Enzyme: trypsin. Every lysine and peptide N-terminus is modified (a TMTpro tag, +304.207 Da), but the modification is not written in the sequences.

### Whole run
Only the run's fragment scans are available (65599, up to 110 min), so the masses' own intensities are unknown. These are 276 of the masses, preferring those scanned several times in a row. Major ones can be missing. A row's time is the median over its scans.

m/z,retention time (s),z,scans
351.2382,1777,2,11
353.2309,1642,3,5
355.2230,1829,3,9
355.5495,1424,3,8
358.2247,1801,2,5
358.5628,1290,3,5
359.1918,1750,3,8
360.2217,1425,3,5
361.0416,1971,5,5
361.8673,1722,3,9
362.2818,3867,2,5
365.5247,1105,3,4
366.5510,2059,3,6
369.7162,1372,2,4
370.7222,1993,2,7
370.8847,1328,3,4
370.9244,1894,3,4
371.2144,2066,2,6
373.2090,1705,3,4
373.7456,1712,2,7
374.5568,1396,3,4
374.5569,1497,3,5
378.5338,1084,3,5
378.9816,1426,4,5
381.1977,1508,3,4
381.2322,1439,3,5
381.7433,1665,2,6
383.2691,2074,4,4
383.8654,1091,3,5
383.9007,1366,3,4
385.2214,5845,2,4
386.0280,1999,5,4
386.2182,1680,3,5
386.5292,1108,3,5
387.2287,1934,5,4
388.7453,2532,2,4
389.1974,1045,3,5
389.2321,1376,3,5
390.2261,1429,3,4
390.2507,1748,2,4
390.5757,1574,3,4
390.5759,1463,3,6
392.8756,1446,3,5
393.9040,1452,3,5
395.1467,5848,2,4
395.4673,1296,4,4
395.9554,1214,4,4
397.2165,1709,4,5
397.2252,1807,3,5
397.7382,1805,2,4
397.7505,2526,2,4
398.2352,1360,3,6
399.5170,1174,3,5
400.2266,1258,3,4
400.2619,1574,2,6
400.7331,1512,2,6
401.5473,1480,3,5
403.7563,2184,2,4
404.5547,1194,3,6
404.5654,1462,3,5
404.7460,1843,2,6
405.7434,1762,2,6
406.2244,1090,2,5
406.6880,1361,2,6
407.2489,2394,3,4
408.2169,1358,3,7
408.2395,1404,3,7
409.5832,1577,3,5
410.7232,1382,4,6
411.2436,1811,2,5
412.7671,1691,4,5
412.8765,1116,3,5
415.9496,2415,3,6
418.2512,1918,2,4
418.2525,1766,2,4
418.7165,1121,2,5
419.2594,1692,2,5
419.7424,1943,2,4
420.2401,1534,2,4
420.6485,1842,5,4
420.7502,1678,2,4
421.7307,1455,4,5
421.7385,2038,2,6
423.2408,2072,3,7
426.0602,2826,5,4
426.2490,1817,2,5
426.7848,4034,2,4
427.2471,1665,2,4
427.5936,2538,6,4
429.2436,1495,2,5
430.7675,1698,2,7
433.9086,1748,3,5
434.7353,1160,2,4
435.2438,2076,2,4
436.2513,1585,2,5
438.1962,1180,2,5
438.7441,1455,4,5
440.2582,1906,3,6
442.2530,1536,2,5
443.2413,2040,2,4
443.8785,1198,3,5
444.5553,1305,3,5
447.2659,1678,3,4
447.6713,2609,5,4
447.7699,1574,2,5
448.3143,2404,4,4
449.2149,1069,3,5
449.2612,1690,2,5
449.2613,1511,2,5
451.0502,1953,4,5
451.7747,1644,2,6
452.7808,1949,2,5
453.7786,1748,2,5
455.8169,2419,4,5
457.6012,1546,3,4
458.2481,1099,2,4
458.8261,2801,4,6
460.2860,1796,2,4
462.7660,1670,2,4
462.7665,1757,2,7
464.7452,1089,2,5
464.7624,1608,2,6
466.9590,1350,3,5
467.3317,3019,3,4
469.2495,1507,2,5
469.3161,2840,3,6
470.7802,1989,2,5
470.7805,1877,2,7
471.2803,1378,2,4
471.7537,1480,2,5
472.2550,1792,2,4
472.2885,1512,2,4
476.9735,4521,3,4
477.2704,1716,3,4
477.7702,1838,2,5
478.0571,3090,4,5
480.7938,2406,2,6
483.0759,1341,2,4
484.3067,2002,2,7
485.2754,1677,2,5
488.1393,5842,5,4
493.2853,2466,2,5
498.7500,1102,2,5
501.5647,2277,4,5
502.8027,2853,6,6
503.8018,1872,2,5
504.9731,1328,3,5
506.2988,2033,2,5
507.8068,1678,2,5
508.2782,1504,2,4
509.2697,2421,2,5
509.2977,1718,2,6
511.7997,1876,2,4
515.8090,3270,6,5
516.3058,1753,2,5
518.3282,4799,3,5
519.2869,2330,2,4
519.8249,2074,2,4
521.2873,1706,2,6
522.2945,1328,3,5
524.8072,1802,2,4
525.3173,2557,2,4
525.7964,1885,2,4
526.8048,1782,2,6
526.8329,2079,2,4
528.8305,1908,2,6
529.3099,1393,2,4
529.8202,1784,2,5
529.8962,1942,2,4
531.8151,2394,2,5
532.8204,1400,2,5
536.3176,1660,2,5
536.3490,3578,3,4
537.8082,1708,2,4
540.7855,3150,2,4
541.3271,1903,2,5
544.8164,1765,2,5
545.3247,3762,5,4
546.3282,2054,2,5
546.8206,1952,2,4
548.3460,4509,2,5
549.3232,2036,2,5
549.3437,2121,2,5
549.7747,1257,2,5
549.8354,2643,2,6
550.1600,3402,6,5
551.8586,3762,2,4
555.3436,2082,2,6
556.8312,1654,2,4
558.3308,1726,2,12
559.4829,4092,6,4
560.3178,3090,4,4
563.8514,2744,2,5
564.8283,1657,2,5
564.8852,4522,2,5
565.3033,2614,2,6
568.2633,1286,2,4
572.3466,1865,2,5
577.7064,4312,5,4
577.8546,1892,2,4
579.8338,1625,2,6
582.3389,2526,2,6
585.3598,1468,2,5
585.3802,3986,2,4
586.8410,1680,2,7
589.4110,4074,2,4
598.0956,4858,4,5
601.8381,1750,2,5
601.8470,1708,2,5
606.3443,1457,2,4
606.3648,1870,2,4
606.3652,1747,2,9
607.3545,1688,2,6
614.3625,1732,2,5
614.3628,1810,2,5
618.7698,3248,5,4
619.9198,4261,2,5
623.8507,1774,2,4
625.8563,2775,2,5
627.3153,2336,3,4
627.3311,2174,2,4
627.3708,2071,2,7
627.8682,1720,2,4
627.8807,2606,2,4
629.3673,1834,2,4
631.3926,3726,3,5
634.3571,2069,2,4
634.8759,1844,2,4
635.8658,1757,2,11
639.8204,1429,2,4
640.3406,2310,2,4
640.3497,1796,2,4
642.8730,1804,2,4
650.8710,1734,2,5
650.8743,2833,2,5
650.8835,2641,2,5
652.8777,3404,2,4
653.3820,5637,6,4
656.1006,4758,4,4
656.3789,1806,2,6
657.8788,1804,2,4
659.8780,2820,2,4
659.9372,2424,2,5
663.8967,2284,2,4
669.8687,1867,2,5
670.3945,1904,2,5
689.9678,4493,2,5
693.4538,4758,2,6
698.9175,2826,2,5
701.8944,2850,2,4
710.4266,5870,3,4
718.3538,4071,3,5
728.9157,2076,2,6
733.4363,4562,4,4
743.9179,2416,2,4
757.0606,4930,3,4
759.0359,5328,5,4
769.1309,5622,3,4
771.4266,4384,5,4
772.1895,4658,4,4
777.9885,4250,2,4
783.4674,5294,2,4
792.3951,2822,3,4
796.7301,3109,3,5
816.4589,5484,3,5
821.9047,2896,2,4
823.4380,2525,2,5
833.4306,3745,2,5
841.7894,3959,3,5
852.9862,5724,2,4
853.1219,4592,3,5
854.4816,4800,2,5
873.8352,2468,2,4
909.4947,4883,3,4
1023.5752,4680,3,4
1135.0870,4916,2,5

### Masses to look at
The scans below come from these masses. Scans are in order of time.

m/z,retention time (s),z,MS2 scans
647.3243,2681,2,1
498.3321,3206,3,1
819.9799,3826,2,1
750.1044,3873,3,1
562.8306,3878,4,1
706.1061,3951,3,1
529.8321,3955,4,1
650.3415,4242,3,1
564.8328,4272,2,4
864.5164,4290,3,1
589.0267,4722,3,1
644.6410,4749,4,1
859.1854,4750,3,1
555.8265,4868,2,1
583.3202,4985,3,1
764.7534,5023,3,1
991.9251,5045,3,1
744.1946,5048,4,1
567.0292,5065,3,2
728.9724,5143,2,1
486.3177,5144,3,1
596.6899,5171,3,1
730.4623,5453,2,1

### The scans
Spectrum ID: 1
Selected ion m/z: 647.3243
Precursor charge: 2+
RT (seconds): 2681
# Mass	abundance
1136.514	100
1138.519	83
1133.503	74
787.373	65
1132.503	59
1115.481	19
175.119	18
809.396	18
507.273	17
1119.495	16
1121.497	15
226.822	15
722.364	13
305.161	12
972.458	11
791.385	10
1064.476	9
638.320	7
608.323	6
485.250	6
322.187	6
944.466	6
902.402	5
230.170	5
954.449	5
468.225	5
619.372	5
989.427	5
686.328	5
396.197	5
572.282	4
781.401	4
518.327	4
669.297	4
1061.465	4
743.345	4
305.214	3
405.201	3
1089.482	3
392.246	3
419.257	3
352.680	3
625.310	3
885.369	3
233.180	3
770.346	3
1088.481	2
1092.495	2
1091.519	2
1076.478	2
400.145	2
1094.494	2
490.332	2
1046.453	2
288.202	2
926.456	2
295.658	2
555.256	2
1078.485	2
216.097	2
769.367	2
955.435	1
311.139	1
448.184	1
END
Assignment: SDTNSYFR (prob. 0.99)
Identified fragments: 175.119 [y1]; 322.187 [y2]; 485.250 [y3]; 572.282 [y4]; 686.328 [y5]; 787.373 [y6]; 902.402 [y7]; 392.246 [b1]; 507.273 [b2]; 608.323 [b3]; 722.364 [b4]; 809.396 [b5]; 972.458 [b6]; 305.161 [y2-NH3]; 468.225 [y3-NH3]; 555.256 [y4-NH3]; 669.297 [y5-NH3]; 769.367 [y6-H2O]; 770.346 [y6-NH3]; 885.369 [y7-NH3]; 791.385 [b5-H2O]; 954.449 [b6-H2O]; 955.435 [b6-NH3]; 781.401 [a5]; 944.466 [a6]; 638.320 [precursor-H2O++]; 305.214 [whole tag]

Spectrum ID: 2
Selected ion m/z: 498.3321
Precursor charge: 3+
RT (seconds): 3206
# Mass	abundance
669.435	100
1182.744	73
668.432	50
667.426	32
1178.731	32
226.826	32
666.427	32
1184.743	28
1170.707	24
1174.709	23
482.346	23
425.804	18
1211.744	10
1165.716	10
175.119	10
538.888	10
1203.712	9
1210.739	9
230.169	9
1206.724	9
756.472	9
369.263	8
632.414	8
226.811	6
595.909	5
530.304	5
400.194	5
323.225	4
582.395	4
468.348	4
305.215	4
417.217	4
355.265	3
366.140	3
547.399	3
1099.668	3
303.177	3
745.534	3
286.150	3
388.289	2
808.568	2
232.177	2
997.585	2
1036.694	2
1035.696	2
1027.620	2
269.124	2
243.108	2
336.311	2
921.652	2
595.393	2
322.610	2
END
Assignment: KLLLNQR (prob. 0.99)
Identified fragments: 175.119 [y1]; 303.177 [y2]; 417.217 [y3]; 530.304 [y4]; 756.472 [y6]; 369.263 [b1++]; 425.804 [b2++]; 482.346 [b3++]; 538.888 [b4++]; 595.909 [b5++]; 286.150 [y2-NH3]; 400.194 [y3-NH3]; 305.215 [whole tag]

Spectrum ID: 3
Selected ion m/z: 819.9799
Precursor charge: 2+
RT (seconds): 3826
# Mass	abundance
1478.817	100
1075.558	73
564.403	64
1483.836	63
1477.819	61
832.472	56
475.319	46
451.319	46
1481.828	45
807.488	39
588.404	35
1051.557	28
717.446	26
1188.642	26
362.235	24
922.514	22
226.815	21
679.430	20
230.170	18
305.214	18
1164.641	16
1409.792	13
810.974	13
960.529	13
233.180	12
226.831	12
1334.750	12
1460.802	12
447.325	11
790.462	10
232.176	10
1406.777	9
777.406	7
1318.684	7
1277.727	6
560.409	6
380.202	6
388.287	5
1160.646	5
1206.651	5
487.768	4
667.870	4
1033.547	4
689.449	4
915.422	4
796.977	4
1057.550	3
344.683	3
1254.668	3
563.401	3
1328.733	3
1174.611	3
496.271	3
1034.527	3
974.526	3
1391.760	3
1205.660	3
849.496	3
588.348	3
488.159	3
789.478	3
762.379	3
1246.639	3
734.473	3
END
Assignment: GLIEDQDLK (prob. 0.99)
Identified fragments: 451.319 [y1]; 564.403 [y2]; 679.430 [y3]; 807.488 [y4]; 922.514 [y5]; 1051.557 [y6]; 1164.641 [y7]; 1277.727 [y8]; 362.235 [b1]; 475.319 [b2]; 588.404 [b3]; 717.446 [b4]; 832.472 [b5]; 960.529 [b6]; 1075.558 [b7]; 1188.642 [b8]; 789.478 [y4-H2O]; 790.462 [y4-NH3]; 1033.547 [y6-H2O]; 1034.527 [y6-NH3]; 1057.550 [b7-H2O]; 447.325 [a2]; 560.409 [a3]; 689.449 [a4]; 1160.646 [a8]; 810.974 [precursor-H2O++]; 488.159 [EDQD internal]; 305.214 [whole tag]

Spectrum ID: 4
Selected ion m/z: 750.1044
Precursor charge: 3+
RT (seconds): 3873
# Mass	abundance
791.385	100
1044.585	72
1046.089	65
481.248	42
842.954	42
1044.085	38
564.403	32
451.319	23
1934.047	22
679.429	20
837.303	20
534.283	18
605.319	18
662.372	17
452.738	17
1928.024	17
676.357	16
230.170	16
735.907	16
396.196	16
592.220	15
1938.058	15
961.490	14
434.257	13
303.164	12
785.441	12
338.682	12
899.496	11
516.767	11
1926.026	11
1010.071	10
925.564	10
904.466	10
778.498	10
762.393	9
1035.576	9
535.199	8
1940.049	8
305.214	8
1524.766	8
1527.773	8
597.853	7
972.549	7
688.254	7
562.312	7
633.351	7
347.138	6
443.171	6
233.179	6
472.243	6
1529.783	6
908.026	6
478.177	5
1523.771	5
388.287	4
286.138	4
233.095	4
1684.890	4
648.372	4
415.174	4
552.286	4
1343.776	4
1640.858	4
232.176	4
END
Assignment: EQAEKEFVDIK (prob. 0.99)
Identified fragments: 451.319 [y1]; 564.403 [y2]; 679.429 [y3]; 778.498 [y4]; 925.564 [y5]; 908.026 [y10++]; 434.257 [b1]; 562.312 [b2]; 633.351 [b3]; 762.393 [b4]; 597.853 [b5++]; 662.372 [b6++]; 735.907 [b7++]; 785.441 [b8++]; 1684.890 [b9]; 842.954 [b9++]; 899.496 [b10++]; 305.214 [whole tag]

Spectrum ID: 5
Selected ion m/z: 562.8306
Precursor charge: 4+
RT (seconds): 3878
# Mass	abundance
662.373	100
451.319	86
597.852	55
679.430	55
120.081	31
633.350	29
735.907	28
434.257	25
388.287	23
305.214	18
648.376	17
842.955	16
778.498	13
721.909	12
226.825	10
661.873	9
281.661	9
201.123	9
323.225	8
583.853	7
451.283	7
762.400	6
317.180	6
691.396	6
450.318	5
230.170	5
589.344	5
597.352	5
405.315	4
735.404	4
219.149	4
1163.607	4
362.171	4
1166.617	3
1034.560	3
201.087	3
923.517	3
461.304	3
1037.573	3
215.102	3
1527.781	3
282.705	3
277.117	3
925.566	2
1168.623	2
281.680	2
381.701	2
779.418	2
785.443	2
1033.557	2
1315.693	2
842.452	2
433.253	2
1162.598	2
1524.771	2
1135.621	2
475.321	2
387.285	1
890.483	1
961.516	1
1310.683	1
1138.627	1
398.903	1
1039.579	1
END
The same neutral mass as scan 4, in a different charge state and at about the same time. Recurring here: scan 4's b6++, b7++, b8++, b9++, y1, y3, y4 and y5.
Assignment: EQAEKEFVDIK (prob. 0.99)
Identified fragments: 451.319 [y1]; 282.705 [y2++]; 679.430 [y3]; 778.498 [y4]; 925.566 [y5]; 434.257 [b1]; 633.350 [b3]; 762.400 [b4]; 597.852 [b5++]; 662.373 [b6++]; 735.907 [b7++]; 785.443 [b8++]; 842.955 [b9++]; 1037.573 [y6-NH3]; 589.344 [b5-NH3++]; 890.483 [b10-H2O++]; 201.087 [AE internal]; 215.102 [VD internal]; 277.117 [EF internal]; 362.171 [FVD internal]; 691.396 [EKE internal]; 120.081 [F immonium]; 305.214 [whole tag]

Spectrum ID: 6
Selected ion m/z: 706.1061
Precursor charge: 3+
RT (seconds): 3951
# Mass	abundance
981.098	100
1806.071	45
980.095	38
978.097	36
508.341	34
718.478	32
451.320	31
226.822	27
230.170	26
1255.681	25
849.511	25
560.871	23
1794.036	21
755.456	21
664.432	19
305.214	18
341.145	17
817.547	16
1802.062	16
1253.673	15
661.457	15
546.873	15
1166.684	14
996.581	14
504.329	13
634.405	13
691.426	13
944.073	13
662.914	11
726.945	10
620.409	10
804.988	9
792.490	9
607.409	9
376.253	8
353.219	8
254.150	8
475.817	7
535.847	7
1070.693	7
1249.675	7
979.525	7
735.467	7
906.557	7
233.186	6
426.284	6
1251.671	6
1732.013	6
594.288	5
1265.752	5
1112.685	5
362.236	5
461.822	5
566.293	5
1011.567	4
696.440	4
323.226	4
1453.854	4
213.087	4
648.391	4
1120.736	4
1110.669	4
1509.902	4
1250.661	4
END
Assignment: GGKVGLFGGAGVGK (prob. 0.99)
Identified fragments: 451.320 [y1]; 508.341 [y2]; 607.409 [y3]; 664.432 [y4]; 735.467 [y5]; 792.490 [y6]; 849.511 [y7]; 996.581 [y8]; 1166.684 [y10]; 1265.752 [y11]; 362.236 [b1]; 426.284 [b3++]; 475.817 [b4++]; 504.329 [b5++]; 1120.736 [b6]; 560.871 [b6++]; 634.405 [b7++]; 662.914 [b8++]; 691.426 [b9++]; 726.945 [b10++]; 1509.902 [b11]; 755.456 [b11++]; 804.988 [b12++]; 305.214 [whole tag]

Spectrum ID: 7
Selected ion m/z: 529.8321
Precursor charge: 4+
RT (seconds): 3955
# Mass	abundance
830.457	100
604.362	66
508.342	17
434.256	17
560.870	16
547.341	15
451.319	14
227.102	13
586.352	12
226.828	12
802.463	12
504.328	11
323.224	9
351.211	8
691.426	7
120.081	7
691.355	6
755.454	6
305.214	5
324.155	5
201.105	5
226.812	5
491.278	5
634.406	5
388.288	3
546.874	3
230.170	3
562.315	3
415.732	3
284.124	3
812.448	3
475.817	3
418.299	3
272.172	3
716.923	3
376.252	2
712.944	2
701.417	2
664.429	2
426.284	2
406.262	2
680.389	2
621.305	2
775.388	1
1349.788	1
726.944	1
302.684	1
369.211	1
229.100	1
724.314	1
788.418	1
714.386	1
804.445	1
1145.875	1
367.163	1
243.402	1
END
Same neutral mass as scan 6, at another charge and at about the same time. The peaks in common include scan 6's b6++, b7++, b9++, b10++, b11++, y1, y2 and y4.
Assignment: GGKVGLFGGAGVGK (prob. 0.99)
Identified fragments: 451.319 [y1]; 508.342 [y2]; 664.429 [y4]; 426.284 [b3++]; 475.817 [b4++]; 504.328 [b5++]; 560.870 [b6++]; 634.406 [b7++]; 691.426 [b9++]; 726.944 [b10++]; 755.454 [b11++]; 120.081 [F immonium]; 305.214 [whole tag]

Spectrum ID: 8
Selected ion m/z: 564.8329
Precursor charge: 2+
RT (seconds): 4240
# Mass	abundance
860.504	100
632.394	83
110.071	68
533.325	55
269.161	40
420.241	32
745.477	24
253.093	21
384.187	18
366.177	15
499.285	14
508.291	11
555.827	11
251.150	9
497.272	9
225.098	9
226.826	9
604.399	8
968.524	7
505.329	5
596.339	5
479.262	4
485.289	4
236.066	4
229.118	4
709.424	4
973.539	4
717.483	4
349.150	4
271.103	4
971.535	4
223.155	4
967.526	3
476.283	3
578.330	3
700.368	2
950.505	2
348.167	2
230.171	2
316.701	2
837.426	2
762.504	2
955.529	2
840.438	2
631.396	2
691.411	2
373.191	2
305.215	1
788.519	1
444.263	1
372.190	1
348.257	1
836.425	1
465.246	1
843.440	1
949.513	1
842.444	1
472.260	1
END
Assignment: DIVIDHL (prob. 0.99)
Identified fragments: 269.161 [y2]; 384.187 [y3]; 497.272 [y4]; 596.339 [y5]; 709.424 [y6]; 420.241 [b1]; 533.325 [b2]; 632.394 [b3]; 745.477 [b4]; 860.504 [b5]; 499.285 [b6++]; 251.150 [y2-H2O]; 366.177 [y3-H2O]; 479.262 [y4-H2O]; 578.330 [y5-H2O]; 691.411 [y6-H2O]; 505.329 [a2]; 604.399 [a3]; 717.483 [a4]; 555.827 [precursor-H2O++]; 225.098 [DH-CO internal]; 229.118 [ID internal]; 253.093 [DH internal]; 465.246 [VIDH internal]; 110.071 [H immonium]; 305.215 [whole tag]

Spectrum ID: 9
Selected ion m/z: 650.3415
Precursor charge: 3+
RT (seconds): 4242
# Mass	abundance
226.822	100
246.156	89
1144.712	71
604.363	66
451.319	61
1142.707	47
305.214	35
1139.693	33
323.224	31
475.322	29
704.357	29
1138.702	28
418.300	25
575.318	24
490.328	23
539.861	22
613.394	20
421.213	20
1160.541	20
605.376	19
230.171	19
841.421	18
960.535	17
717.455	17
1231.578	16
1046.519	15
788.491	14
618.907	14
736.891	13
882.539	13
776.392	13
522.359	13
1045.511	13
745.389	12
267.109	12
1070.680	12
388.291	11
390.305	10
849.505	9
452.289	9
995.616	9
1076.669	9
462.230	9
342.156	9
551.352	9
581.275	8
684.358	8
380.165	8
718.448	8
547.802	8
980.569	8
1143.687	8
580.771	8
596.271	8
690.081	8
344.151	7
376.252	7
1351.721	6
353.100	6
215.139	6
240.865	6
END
Assignment: GIELAN(+0.98)GFHELTDAR at M+1 (prob. 0.90)
Identified fragments: 246.156 [y2]; 462.230 [y4]; 575.318 [y5]; 704.357 [y6]; 841.421 [y7]; 421.213 [y7++]; 1045.511 [y9]; 1160.541 [y10]; 580.771 [y10++]; 1231.578 [y11]; 475.322 [b2]; 604.363 [b3]; 717.455 [b4]; 788.491 [b5]; 960.535 [b7]; 344.151 [y3-NH3]; 342.156 [GFH internal]; 305.214 [whole tag]; 581.275 [y10++ iso1]; 1046.519 [y9 iso1]

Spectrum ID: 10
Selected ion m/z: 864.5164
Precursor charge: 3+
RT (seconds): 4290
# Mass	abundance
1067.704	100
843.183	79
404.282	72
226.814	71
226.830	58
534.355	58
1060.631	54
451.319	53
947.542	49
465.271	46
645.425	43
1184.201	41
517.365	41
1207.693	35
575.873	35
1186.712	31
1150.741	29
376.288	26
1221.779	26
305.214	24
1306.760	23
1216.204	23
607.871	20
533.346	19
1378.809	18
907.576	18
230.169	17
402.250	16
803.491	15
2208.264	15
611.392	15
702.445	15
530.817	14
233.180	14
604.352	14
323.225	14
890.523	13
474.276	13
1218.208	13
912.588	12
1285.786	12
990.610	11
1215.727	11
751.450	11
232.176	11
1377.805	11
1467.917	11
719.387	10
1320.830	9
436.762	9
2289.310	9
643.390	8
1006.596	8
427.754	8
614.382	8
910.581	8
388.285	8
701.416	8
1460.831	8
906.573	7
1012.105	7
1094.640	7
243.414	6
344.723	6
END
Assignment: VIQGTSGLFVAM(+15.99)PSKK (prob. 0.99)
Identified fragments: 451.319 [y1]; 1067.704 [y4]; 534.355 [y4++]; 607.871 [y5++]; 1285.786 [y6]; 643.390 [y6++]; 1094.640 [y15++]; 404.282 [b1]; 517.365 [b2]; 645.425 [b3]; 702.445 [b4]; 803.491 [b5]; 890.523 [b6]; 947.542 [b7]; 1060.631 [b8]; 1207.693 [b9]; 1306.760 [b10]; 1377.805 [b11]; 1150.741 [y5-CH4SO]; 575.873 [y5-CH4SO++]; 1221.779 [y6-CH4SO]; 611.392 [y6-CH4SO++]; 1467.917 [y8-CH4SO]; 1460.831 [b12-CH4SO]; 376.288 [a1]; 843.183 [precursor-CH4SO+++]; 305.214 [whole tag]

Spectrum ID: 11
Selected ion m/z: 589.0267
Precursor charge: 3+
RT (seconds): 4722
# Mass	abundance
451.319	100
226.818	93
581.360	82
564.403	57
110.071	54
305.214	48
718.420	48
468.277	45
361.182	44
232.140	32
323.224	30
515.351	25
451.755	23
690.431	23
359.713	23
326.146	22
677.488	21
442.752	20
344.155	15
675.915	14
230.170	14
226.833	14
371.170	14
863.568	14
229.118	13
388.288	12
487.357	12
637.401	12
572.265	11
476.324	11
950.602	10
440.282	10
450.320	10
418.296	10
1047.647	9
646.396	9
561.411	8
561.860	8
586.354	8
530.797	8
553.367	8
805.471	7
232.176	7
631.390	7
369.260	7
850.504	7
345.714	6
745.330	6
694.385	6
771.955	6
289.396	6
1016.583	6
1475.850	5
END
Assignment: YLHPSWLLK (prob. 0.99)
Identified fragments: 451.319 [y1]; 564.403 [y2]; 677.488 [y3]; 863.568 [y4]; 950.602 [y5]; 1047.647 [y6]; 468.277 [b1]; 581.360 [b2]; 718.420 [b3]; 359.713 [b3++]; 451.755 [b5++]; 442.752 [b5-H2O++]; 440.282 [a1]; 553.367 [a2]; 690.431 [a3]; 371.170 [PSW internal]; 110.071 [H immonium]; 305.214 [whole tag]

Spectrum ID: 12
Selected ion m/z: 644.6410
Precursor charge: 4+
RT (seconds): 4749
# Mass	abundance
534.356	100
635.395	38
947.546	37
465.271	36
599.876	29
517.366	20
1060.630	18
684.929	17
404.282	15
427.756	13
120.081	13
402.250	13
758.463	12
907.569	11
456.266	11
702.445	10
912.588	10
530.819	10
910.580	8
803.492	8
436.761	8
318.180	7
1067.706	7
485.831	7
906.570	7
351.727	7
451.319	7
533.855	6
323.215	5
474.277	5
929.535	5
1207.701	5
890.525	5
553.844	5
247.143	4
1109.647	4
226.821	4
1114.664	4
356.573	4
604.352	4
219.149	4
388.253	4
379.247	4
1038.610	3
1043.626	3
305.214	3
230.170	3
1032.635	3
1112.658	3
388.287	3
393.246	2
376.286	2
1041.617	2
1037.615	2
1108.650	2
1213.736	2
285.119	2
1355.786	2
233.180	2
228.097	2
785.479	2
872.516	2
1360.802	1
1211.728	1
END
Compared with scan 10, the neutral mass is about 15.99 Da lighter. The peaks in common include scan 10's b5, b6, b7, b8, b9, y1, y4 and y4++. Shifted by that mass, divided by the ion's charge: that scan's y5++ to 599.876, y6++ to 635.395.
Assignment: VIQGTSGLFVAMPSKK (prob. 0.99)
Identified fragments: 451.319 [y1]; 485.831 [y3++]; 1067.706 [y4]; 534.356 [y4++]; 356.573 [y4+++]; 599.876 [y5++]; 635.395 [y6++]; 684.929 [y7++]; 758.463 [y8++]; 404.282 [b1]; 517.366 [b2]; 702.445 [b4]; 803.492 [b5]; 890.525 [b6]; 947.546 [b7]; 1060.630 [b8]; 1207.701 [b9]; 785.479 [b5-H2O]; 872.516 [b6-H2O]; 929.535 [b7-H2O]; 376.286 [a1]; 1032.635 [a8]; 219.149 [FV-CO internal]; 247.143 [FV internal]; 318.180 [GLF internal]; 120.081 [F immonium]; 305.214 [whole tag]

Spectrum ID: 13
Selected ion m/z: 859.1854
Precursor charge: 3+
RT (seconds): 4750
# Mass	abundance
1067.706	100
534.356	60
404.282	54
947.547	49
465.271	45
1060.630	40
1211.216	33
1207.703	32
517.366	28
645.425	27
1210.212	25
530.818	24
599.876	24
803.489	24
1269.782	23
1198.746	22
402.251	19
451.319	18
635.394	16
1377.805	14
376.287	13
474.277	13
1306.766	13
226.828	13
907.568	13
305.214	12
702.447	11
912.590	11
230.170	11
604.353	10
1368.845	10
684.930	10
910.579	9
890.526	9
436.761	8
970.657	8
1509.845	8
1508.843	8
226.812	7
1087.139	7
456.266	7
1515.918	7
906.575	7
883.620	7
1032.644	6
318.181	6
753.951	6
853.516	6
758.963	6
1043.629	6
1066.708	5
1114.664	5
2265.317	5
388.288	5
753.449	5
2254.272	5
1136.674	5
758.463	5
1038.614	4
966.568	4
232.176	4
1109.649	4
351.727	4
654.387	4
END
Same neutral mass as scan 12, at another charge and at about the same time. The peaks in common include that scan's b9, y1, y4, y4++, y5++, y6++, y7++ and y8++.
Assignment: VIQGTSGLFVAMPSKK (prob. 0.99)
Identified fragments: 451.319 [y1]; 883.620 [y2]; 970.657 [y3]; 1067.706 [y4]; 534.356 [y4++]; 1198.746 [y5]; 599.876 [y5++]; 1269.782 [y6]; 635.394 [y6++]; 1368.845 [y7]; 684.930 [y7++]; 1515.918 [y8]; 758.463 [y8++]; 404.282 [b1]; 517.366 [b2]; 645.425 [b3]; 702.447 [b4]; 803.489 [b5]; 890.526 [b6]; 947.547 [b7]; 1060.630 [b8]; 1207.703 [b9]; 1306.766 [b10]; 1377.805 [b11]; 1508.843 [b12]; 376.287 [a1]; 853.516 [precursor-NH3+++]; 318.181 [GLF internal]; 305.214 [whole tag]; 758.963 [y8++ iso1]; 1509.845 [b12 iso1]

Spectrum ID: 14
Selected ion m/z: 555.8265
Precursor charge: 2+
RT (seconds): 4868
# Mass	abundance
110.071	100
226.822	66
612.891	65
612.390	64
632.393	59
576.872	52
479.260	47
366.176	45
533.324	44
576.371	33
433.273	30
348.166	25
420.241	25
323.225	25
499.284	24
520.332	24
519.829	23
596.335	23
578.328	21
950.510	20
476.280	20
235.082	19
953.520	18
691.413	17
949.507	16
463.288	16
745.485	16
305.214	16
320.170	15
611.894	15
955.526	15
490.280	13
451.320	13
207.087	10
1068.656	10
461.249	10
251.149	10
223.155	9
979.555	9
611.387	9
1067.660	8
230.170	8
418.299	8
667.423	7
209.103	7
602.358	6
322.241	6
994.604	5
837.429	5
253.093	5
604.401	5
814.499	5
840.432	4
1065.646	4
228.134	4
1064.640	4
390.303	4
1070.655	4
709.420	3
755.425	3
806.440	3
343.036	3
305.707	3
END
Assignment: no peptide assigned

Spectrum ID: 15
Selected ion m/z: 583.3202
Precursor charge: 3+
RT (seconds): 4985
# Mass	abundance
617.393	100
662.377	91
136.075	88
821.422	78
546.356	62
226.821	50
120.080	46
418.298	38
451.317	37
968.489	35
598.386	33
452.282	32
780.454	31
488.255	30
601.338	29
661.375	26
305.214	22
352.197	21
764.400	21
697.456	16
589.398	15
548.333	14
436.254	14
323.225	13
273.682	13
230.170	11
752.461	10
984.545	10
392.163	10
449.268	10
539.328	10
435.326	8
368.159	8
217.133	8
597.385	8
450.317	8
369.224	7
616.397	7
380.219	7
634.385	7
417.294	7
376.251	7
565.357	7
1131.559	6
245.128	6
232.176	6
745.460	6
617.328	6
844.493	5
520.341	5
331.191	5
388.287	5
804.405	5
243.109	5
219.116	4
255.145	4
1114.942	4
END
Assignment: LQAYFGYLNQAR (prob. 0.99)
Identified fragments: 488.255 [y4]; 601.338 [y5]; 764.400 [y6]; 821.422 [y7]; 968.489 [y8]; 1131.559 [y9]; 418.298 [b1]; 546.356 [b2]; 617.393 [b3]; 780.454 [b4]; 984.545 [b6]; 804.405 [y7-NH3]; 589.398 [a3]; 752.461 [a4]; 243.109 [NQ internal]; 368.159 [YFG internal]; 120.080 [F immonium]; 136.075 [Y immonium]; 305.214 [whole tag]

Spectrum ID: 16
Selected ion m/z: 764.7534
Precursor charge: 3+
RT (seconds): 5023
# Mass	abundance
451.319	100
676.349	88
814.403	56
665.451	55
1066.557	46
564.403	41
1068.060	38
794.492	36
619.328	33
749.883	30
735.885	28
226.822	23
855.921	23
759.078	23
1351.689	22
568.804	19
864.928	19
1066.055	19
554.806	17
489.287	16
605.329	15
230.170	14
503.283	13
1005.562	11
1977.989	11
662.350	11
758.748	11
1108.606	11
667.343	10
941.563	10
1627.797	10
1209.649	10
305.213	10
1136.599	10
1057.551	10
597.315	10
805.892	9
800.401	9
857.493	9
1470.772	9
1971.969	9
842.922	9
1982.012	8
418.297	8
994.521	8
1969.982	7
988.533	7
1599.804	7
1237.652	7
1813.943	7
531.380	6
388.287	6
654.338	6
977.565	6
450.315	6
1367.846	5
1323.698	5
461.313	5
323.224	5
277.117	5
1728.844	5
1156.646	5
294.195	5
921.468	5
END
Assignment: RWLGGMMTNFETIK (prob. 0.99)
Identified fragments: 451.319 [y1]; 564.403 [y2]; 665.451 [y3]; 794.492 [y4]; 941.563 [y5]; 1156.646 [y7]; 461.313 [b1]; 1005.562 [b6]; 503.283 [b6++]; 1136.599 [b7]; 568.804 [b7++]; 1237.652 [b8]; 619.328 [b8++]; 1351.689 [b9]; 676.349 [b9++]; 749.883 [b10++]; 1627.797 [b11]; 814.403 [b11++]; 1728.844 [b12]; 864.928 [b12++]; 921.468 [b13++]; 857.493 [b5-NH3]; 988.533 [b6-NH3]; 667.343 [b9-H2O++]; 805.892 [b11-NH3++]; 855.921 [b12-H2O++]; 977.565 [a6]; 1108.606 [a7]; 1209.649 [a8]; 1323.698 [a9]; 1599.804 [a11]; 758.748 [precursor-H2O+++]; 759.078 [precursor-NH3+++]; 277.117 [FE internal]; 305.213 [whole tag]

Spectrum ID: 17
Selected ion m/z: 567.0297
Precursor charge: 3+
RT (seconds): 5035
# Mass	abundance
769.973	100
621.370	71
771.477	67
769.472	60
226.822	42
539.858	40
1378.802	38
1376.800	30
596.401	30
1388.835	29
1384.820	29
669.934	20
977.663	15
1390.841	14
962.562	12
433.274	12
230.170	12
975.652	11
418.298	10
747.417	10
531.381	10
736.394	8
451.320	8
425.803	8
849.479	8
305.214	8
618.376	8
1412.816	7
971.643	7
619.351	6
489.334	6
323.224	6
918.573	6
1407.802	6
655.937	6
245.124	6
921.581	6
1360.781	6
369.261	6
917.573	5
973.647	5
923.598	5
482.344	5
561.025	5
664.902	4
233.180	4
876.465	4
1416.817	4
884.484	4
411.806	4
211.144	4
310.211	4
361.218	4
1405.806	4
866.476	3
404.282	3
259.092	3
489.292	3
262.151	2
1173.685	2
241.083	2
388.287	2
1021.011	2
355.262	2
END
Assignment: KLIDLFVSR (prob. 0.99)
Identified fragments: 262.151 [y2]; 361.218 [y3]; 621.370 [y5]; 736.394 [y6]; 849.479 [y7]; 962.562 [y8]; 369.261 [b1++]; 425.803 [b2++]; 482.344 [b3++]; 539.858 [b4++]; 596.401 [b5++]; 669.934 [b6++]; 245.124 [y2-NH3]; 561.025 [precursor-H2O+++]; 305.214 [whole tag]

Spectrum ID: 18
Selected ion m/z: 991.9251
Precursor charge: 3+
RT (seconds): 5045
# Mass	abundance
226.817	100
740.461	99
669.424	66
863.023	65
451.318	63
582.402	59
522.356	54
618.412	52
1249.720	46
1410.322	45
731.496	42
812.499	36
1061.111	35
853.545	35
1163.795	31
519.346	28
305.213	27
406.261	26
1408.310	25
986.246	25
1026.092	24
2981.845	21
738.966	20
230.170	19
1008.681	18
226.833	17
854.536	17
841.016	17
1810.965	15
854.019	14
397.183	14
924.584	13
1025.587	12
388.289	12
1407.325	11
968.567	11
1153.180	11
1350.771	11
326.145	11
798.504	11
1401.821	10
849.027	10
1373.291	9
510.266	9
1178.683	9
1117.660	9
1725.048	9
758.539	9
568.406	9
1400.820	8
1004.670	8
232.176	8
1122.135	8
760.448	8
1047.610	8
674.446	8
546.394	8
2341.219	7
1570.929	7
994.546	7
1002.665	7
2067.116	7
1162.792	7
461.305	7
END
Assignment: TIVIKPSEFTPNNAIAFAK (prob. 0.99)
Identified fragments: 451.318 [y1]; 522.356 [y2]; 669.424 [y3]; 740.461 [y4]; 853.545 [y5]; 924.584 [y6]; 1249.720 [y9]; 1350.771 [y10]; 1810.965 [y14]; 1122.135 [y15++]; 1178.683 [y16++]; 406.261 [b1]; 519.346 [b2]; 618.412 [b3]; 731.496 [b4]; 1163.795 [b5]; 582.402 [b5++]; 674.446 [b7++]; 738.966 [b8++]; 812.499 [b9++]; 1725.048 [b10]; 863.023 [b10++]; 968.567 [b12++]; 1025.587 [b13++]; 1061.111 [b14++]; 1117.660 [b15++]; 1153.180 [b16++]; 854.019 [b10-H2O++]; 986.246 [precursor-NH3+++]; 326.145 [PNN internal]; 397.183 [PNNA internal]; 510.266 [PNNAI internal]; 546.394 [IK internal]; 758.539 [IVIK internal]; 305.213 [whole tag]; 1026.092 [b13++ iso1]

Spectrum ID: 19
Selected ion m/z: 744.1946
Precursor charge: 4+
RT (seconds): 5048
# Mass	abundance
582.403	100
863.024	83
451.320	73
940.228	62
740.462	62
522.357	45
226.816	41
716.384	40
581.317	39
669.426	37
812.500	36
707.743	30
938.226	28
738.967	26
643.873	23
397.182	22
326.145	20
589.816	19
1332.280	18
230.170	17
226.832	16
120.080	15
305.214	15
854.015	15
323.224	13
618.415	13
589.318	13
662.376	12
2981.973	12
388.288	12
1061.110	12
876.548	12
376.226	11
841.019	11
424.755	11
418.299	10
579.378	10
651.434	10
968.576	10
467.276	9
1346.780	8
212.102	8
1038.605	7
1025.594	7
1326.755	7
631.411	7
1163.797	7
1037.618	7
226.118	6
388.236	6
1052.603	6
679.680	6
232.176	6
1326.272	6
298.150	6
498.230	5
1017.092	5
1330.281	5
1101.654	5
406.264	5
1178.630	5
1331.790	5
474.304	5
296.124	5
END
The same neutral mass as scan 18, at another charge and at about the same time. Shared peaks include scan 18's b10++, b12++, b13++, b14++, y1, y2, y3 and y4.
Assignment: TIVIKPSEFTPNNAIAFAK (prob. 0.99)
Identified fragments: 451.320 [y1]; 522.357 [y2]; 669.426 [y3]; 740.462 [y4]; 406.264 [b1]; 618.415 [b3]; 1163.797 [b5]; 582.403 [b5++]; 738.967 [b8++]; 812.500 [b9++]; 863.024 [b10++]; 968.576 [b12++]; 1025.594 [b13++]; 1061.110 [b14++]; 854.015 [b10-H2O++]; 1052.603 [b14-NH3++]; 212.102 [PN internal]; 326.145 [PNN internal]; 397.182 [PNNA internal]; 120.080 [F immonium]; 305.214 [whole tag]

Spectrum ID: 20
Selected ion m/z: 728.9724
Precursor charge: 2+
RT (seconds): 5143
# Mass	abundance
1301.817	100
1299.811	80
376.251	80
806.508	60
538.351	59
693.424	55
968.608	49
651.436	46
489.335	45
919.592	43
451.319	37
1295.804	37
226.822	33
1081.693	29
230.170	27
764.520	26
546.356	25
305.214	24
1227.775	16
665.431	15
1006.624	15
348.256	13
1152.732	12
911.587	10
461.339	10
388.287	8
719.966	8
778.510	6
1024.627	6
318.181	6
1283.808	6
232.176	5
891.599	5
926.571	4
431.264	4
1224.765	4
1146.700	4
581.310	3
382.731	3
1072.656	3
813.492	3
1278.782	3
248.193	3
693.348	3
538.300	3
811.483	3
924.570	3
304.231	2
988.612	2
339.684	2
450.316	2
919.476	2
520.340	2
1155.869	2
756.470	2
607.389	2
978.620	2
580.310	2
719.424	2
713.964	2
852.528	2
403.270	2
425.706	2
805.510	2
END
Assignment: AIGFLLSK (prob. 0.99)
Identified fragments: 451.319 [y1]; 538.351 [y2]; 651.436 [y3]; 764.520 [y4]; 911.587 [y5]; 968.608 [y6]; 1081.693 [y7]; 376.251 [b1]; 489.335 [b2]; 546.356 [b3]; 693.424 [b4]; 806.508 [b5]; 919.592 [b6]; 1006.624 [b7]; 520.340 [y2-H2O]; 988.612 [b7-H2O]; 348.256 [a1]; 461.339 [a2]; 665.431 [a4]; 778.510 [a5]; 891.599 [a6]; 719.966 [precursor-H2O++]; 318.181 [IGF internal]; 431.264 [IGFL internal]; 305.214 [whole tag]

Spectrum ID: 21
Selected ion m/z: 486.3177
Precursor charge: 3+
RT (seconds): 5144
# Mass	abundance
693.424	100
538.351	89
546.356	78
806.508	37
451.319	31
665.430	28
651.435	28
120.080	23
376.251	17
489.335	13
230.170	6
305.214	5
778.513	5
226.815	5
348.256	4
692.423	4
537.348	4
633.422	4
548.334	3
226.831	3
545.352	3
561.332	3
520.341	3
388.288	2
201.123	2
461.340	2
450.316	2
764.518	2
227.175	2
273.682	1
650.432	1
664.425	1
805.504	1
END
Same neutral mass as scan 20, at another charge and at about the same time. The peaks in common include scan 20's b2, b3, b4, b5, y1, y2, y3 and y4.
Assignment: AIGFLLSK (prob. 0.99)
Identified fragments: 451.319 [y1]; 538.351 [y2]; 651.435 [y3]; 764.518 [y4]; 376.251 [b1]; 489.335 [b2]; 546.356 [b3]; 693.424 [b4]; 806.508 [b5]; 520.341 [y2-H2O]; 633.422 [y3-H2O]; 348.256 [a1]; 461.340 [a2]; 665.430 [a4]; 778.513 [a5]; 201.123 [LS internal]; 227.175 [LL internal]; 120.080 [F immonium]; 305.214 [whole tag]

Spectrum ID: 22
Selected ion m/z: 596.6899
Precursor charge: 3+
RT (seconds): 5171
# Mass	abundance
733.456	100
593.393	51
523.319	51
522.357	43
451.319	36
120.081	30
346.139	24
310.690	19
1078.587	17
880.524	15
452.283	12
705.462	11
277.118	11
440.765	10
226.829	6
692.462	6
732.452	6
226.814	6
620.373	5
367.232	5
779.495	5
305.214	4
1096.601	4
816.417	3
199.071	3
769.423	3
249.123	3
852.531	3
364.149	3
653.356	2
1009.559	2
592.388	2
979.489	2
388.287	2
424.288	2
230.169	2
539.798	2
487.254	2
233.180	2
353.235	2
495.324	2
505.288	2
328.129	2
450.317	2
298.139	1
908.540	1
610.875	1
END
Assignment: FAPIFESVAAK (prob. 0.99)
Identified fragments: 451.319 [y1]; 522.357 [y2]; 593.393 [y3]; 692.462 [y4]; 779.495 [y5]; 908.540 [y6]; 452.283 [b1]; 523.319 [b2]; 620.373 [b3]; 733.456 [b4]; 880.524 [b5]; 1009.559 [b6]; 1096.601 [b7]; 1078.587 [b7-H2O]; 424.288 [a1]; 495.324 [a2]; 705.462 [a4]; 852.531 [a5]; 249.123 [FE-CO internal]; 277.118 [FE internal]; 346.139 [FES-H2O internal]; 364.149 [FES internal]; 487.254 [PIFE internal]; 120.081 [F immonium]; 305.214 [whole tag]

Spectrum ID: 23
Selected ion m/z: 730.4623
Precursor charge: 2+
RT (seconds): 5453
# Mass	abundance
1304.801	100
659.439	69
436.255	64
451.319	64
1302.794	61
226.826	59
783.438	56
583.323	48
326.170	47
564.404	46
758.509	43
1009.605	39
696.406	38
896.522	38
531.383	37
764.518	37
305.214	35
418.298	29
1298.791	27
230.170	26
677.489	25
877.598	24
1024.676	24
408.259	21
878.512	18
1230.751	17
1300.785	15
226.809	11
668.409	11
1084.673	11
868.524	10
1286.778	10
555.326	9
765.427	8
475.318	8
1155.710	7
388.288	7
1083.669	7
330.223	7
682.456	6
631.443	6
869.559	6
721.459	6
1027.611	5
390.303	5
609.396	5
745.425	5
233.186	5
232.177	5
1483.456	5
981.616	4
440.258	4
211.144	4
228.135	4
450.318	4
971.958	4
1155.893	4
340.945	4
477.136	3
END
Assignment: MFLSLLK (prob. 0.99)
Identified fragments: 451.319 [y1]; 564.404 [y2]; 677.489 [y3]; 764.518 [y4]; 877.598 [y5]; 1024.676 [y6]; 436.255 [b1]; 583.323 [b2]; 696.406 [b3]; 783.438 [b4]; 896.522 [b5]; 1009.605 [b6]; 765.427 [b4-H2O]; 878.512 [b5-H2O]; 408.259 [a1]; 555.326 [a2]; 668.409 [a3]; 868.524 [a5]; 981.616 [a6]; 721.459 [precursor-H2O++]; 305.214 [whole tag]

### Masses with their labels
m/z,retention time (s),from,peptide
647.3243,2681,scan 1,SDTNSYFR
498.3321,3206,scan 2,KLLLNQR
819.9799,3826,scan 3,GLIEDQDLK
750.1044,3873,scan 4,EQAEKEFVDIK
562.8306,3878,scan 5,EQAEKEFVDIK
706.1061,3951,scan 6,GGKVGLFGGAGVGK
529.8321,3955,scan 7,GGKVGLFGGAGVGK
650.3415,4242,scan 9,GIELAN(+0.98)GFHELTDAR at M+1
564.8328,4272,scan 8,DIVIDHL
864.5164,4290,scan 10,VIQGTSGLFVAM(+15.99)PSKK
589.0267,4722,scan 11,YLHPSWLLK
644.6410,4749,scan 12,VIQGTSGLFVAMPSKK
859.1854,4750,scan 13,VIQGTSGLFVAMPSKK
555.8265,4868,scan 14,unassigned
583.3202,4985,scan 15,LQAYFGYLNQAR
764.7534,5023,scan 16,RWLGGMMTNFETIK
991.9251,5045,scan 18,TIVIKPSEFTPNNAIAFAK
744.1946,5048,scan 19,TIVIKPSEFTPNNAIAFAK
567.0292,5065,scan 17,KLIDLFVSR
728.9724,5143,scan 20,AIGFLLSK
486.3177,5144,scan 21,AIGFLLSK
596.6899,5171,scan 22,FAPIFESVAAK
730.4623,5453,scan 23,MFLSLLK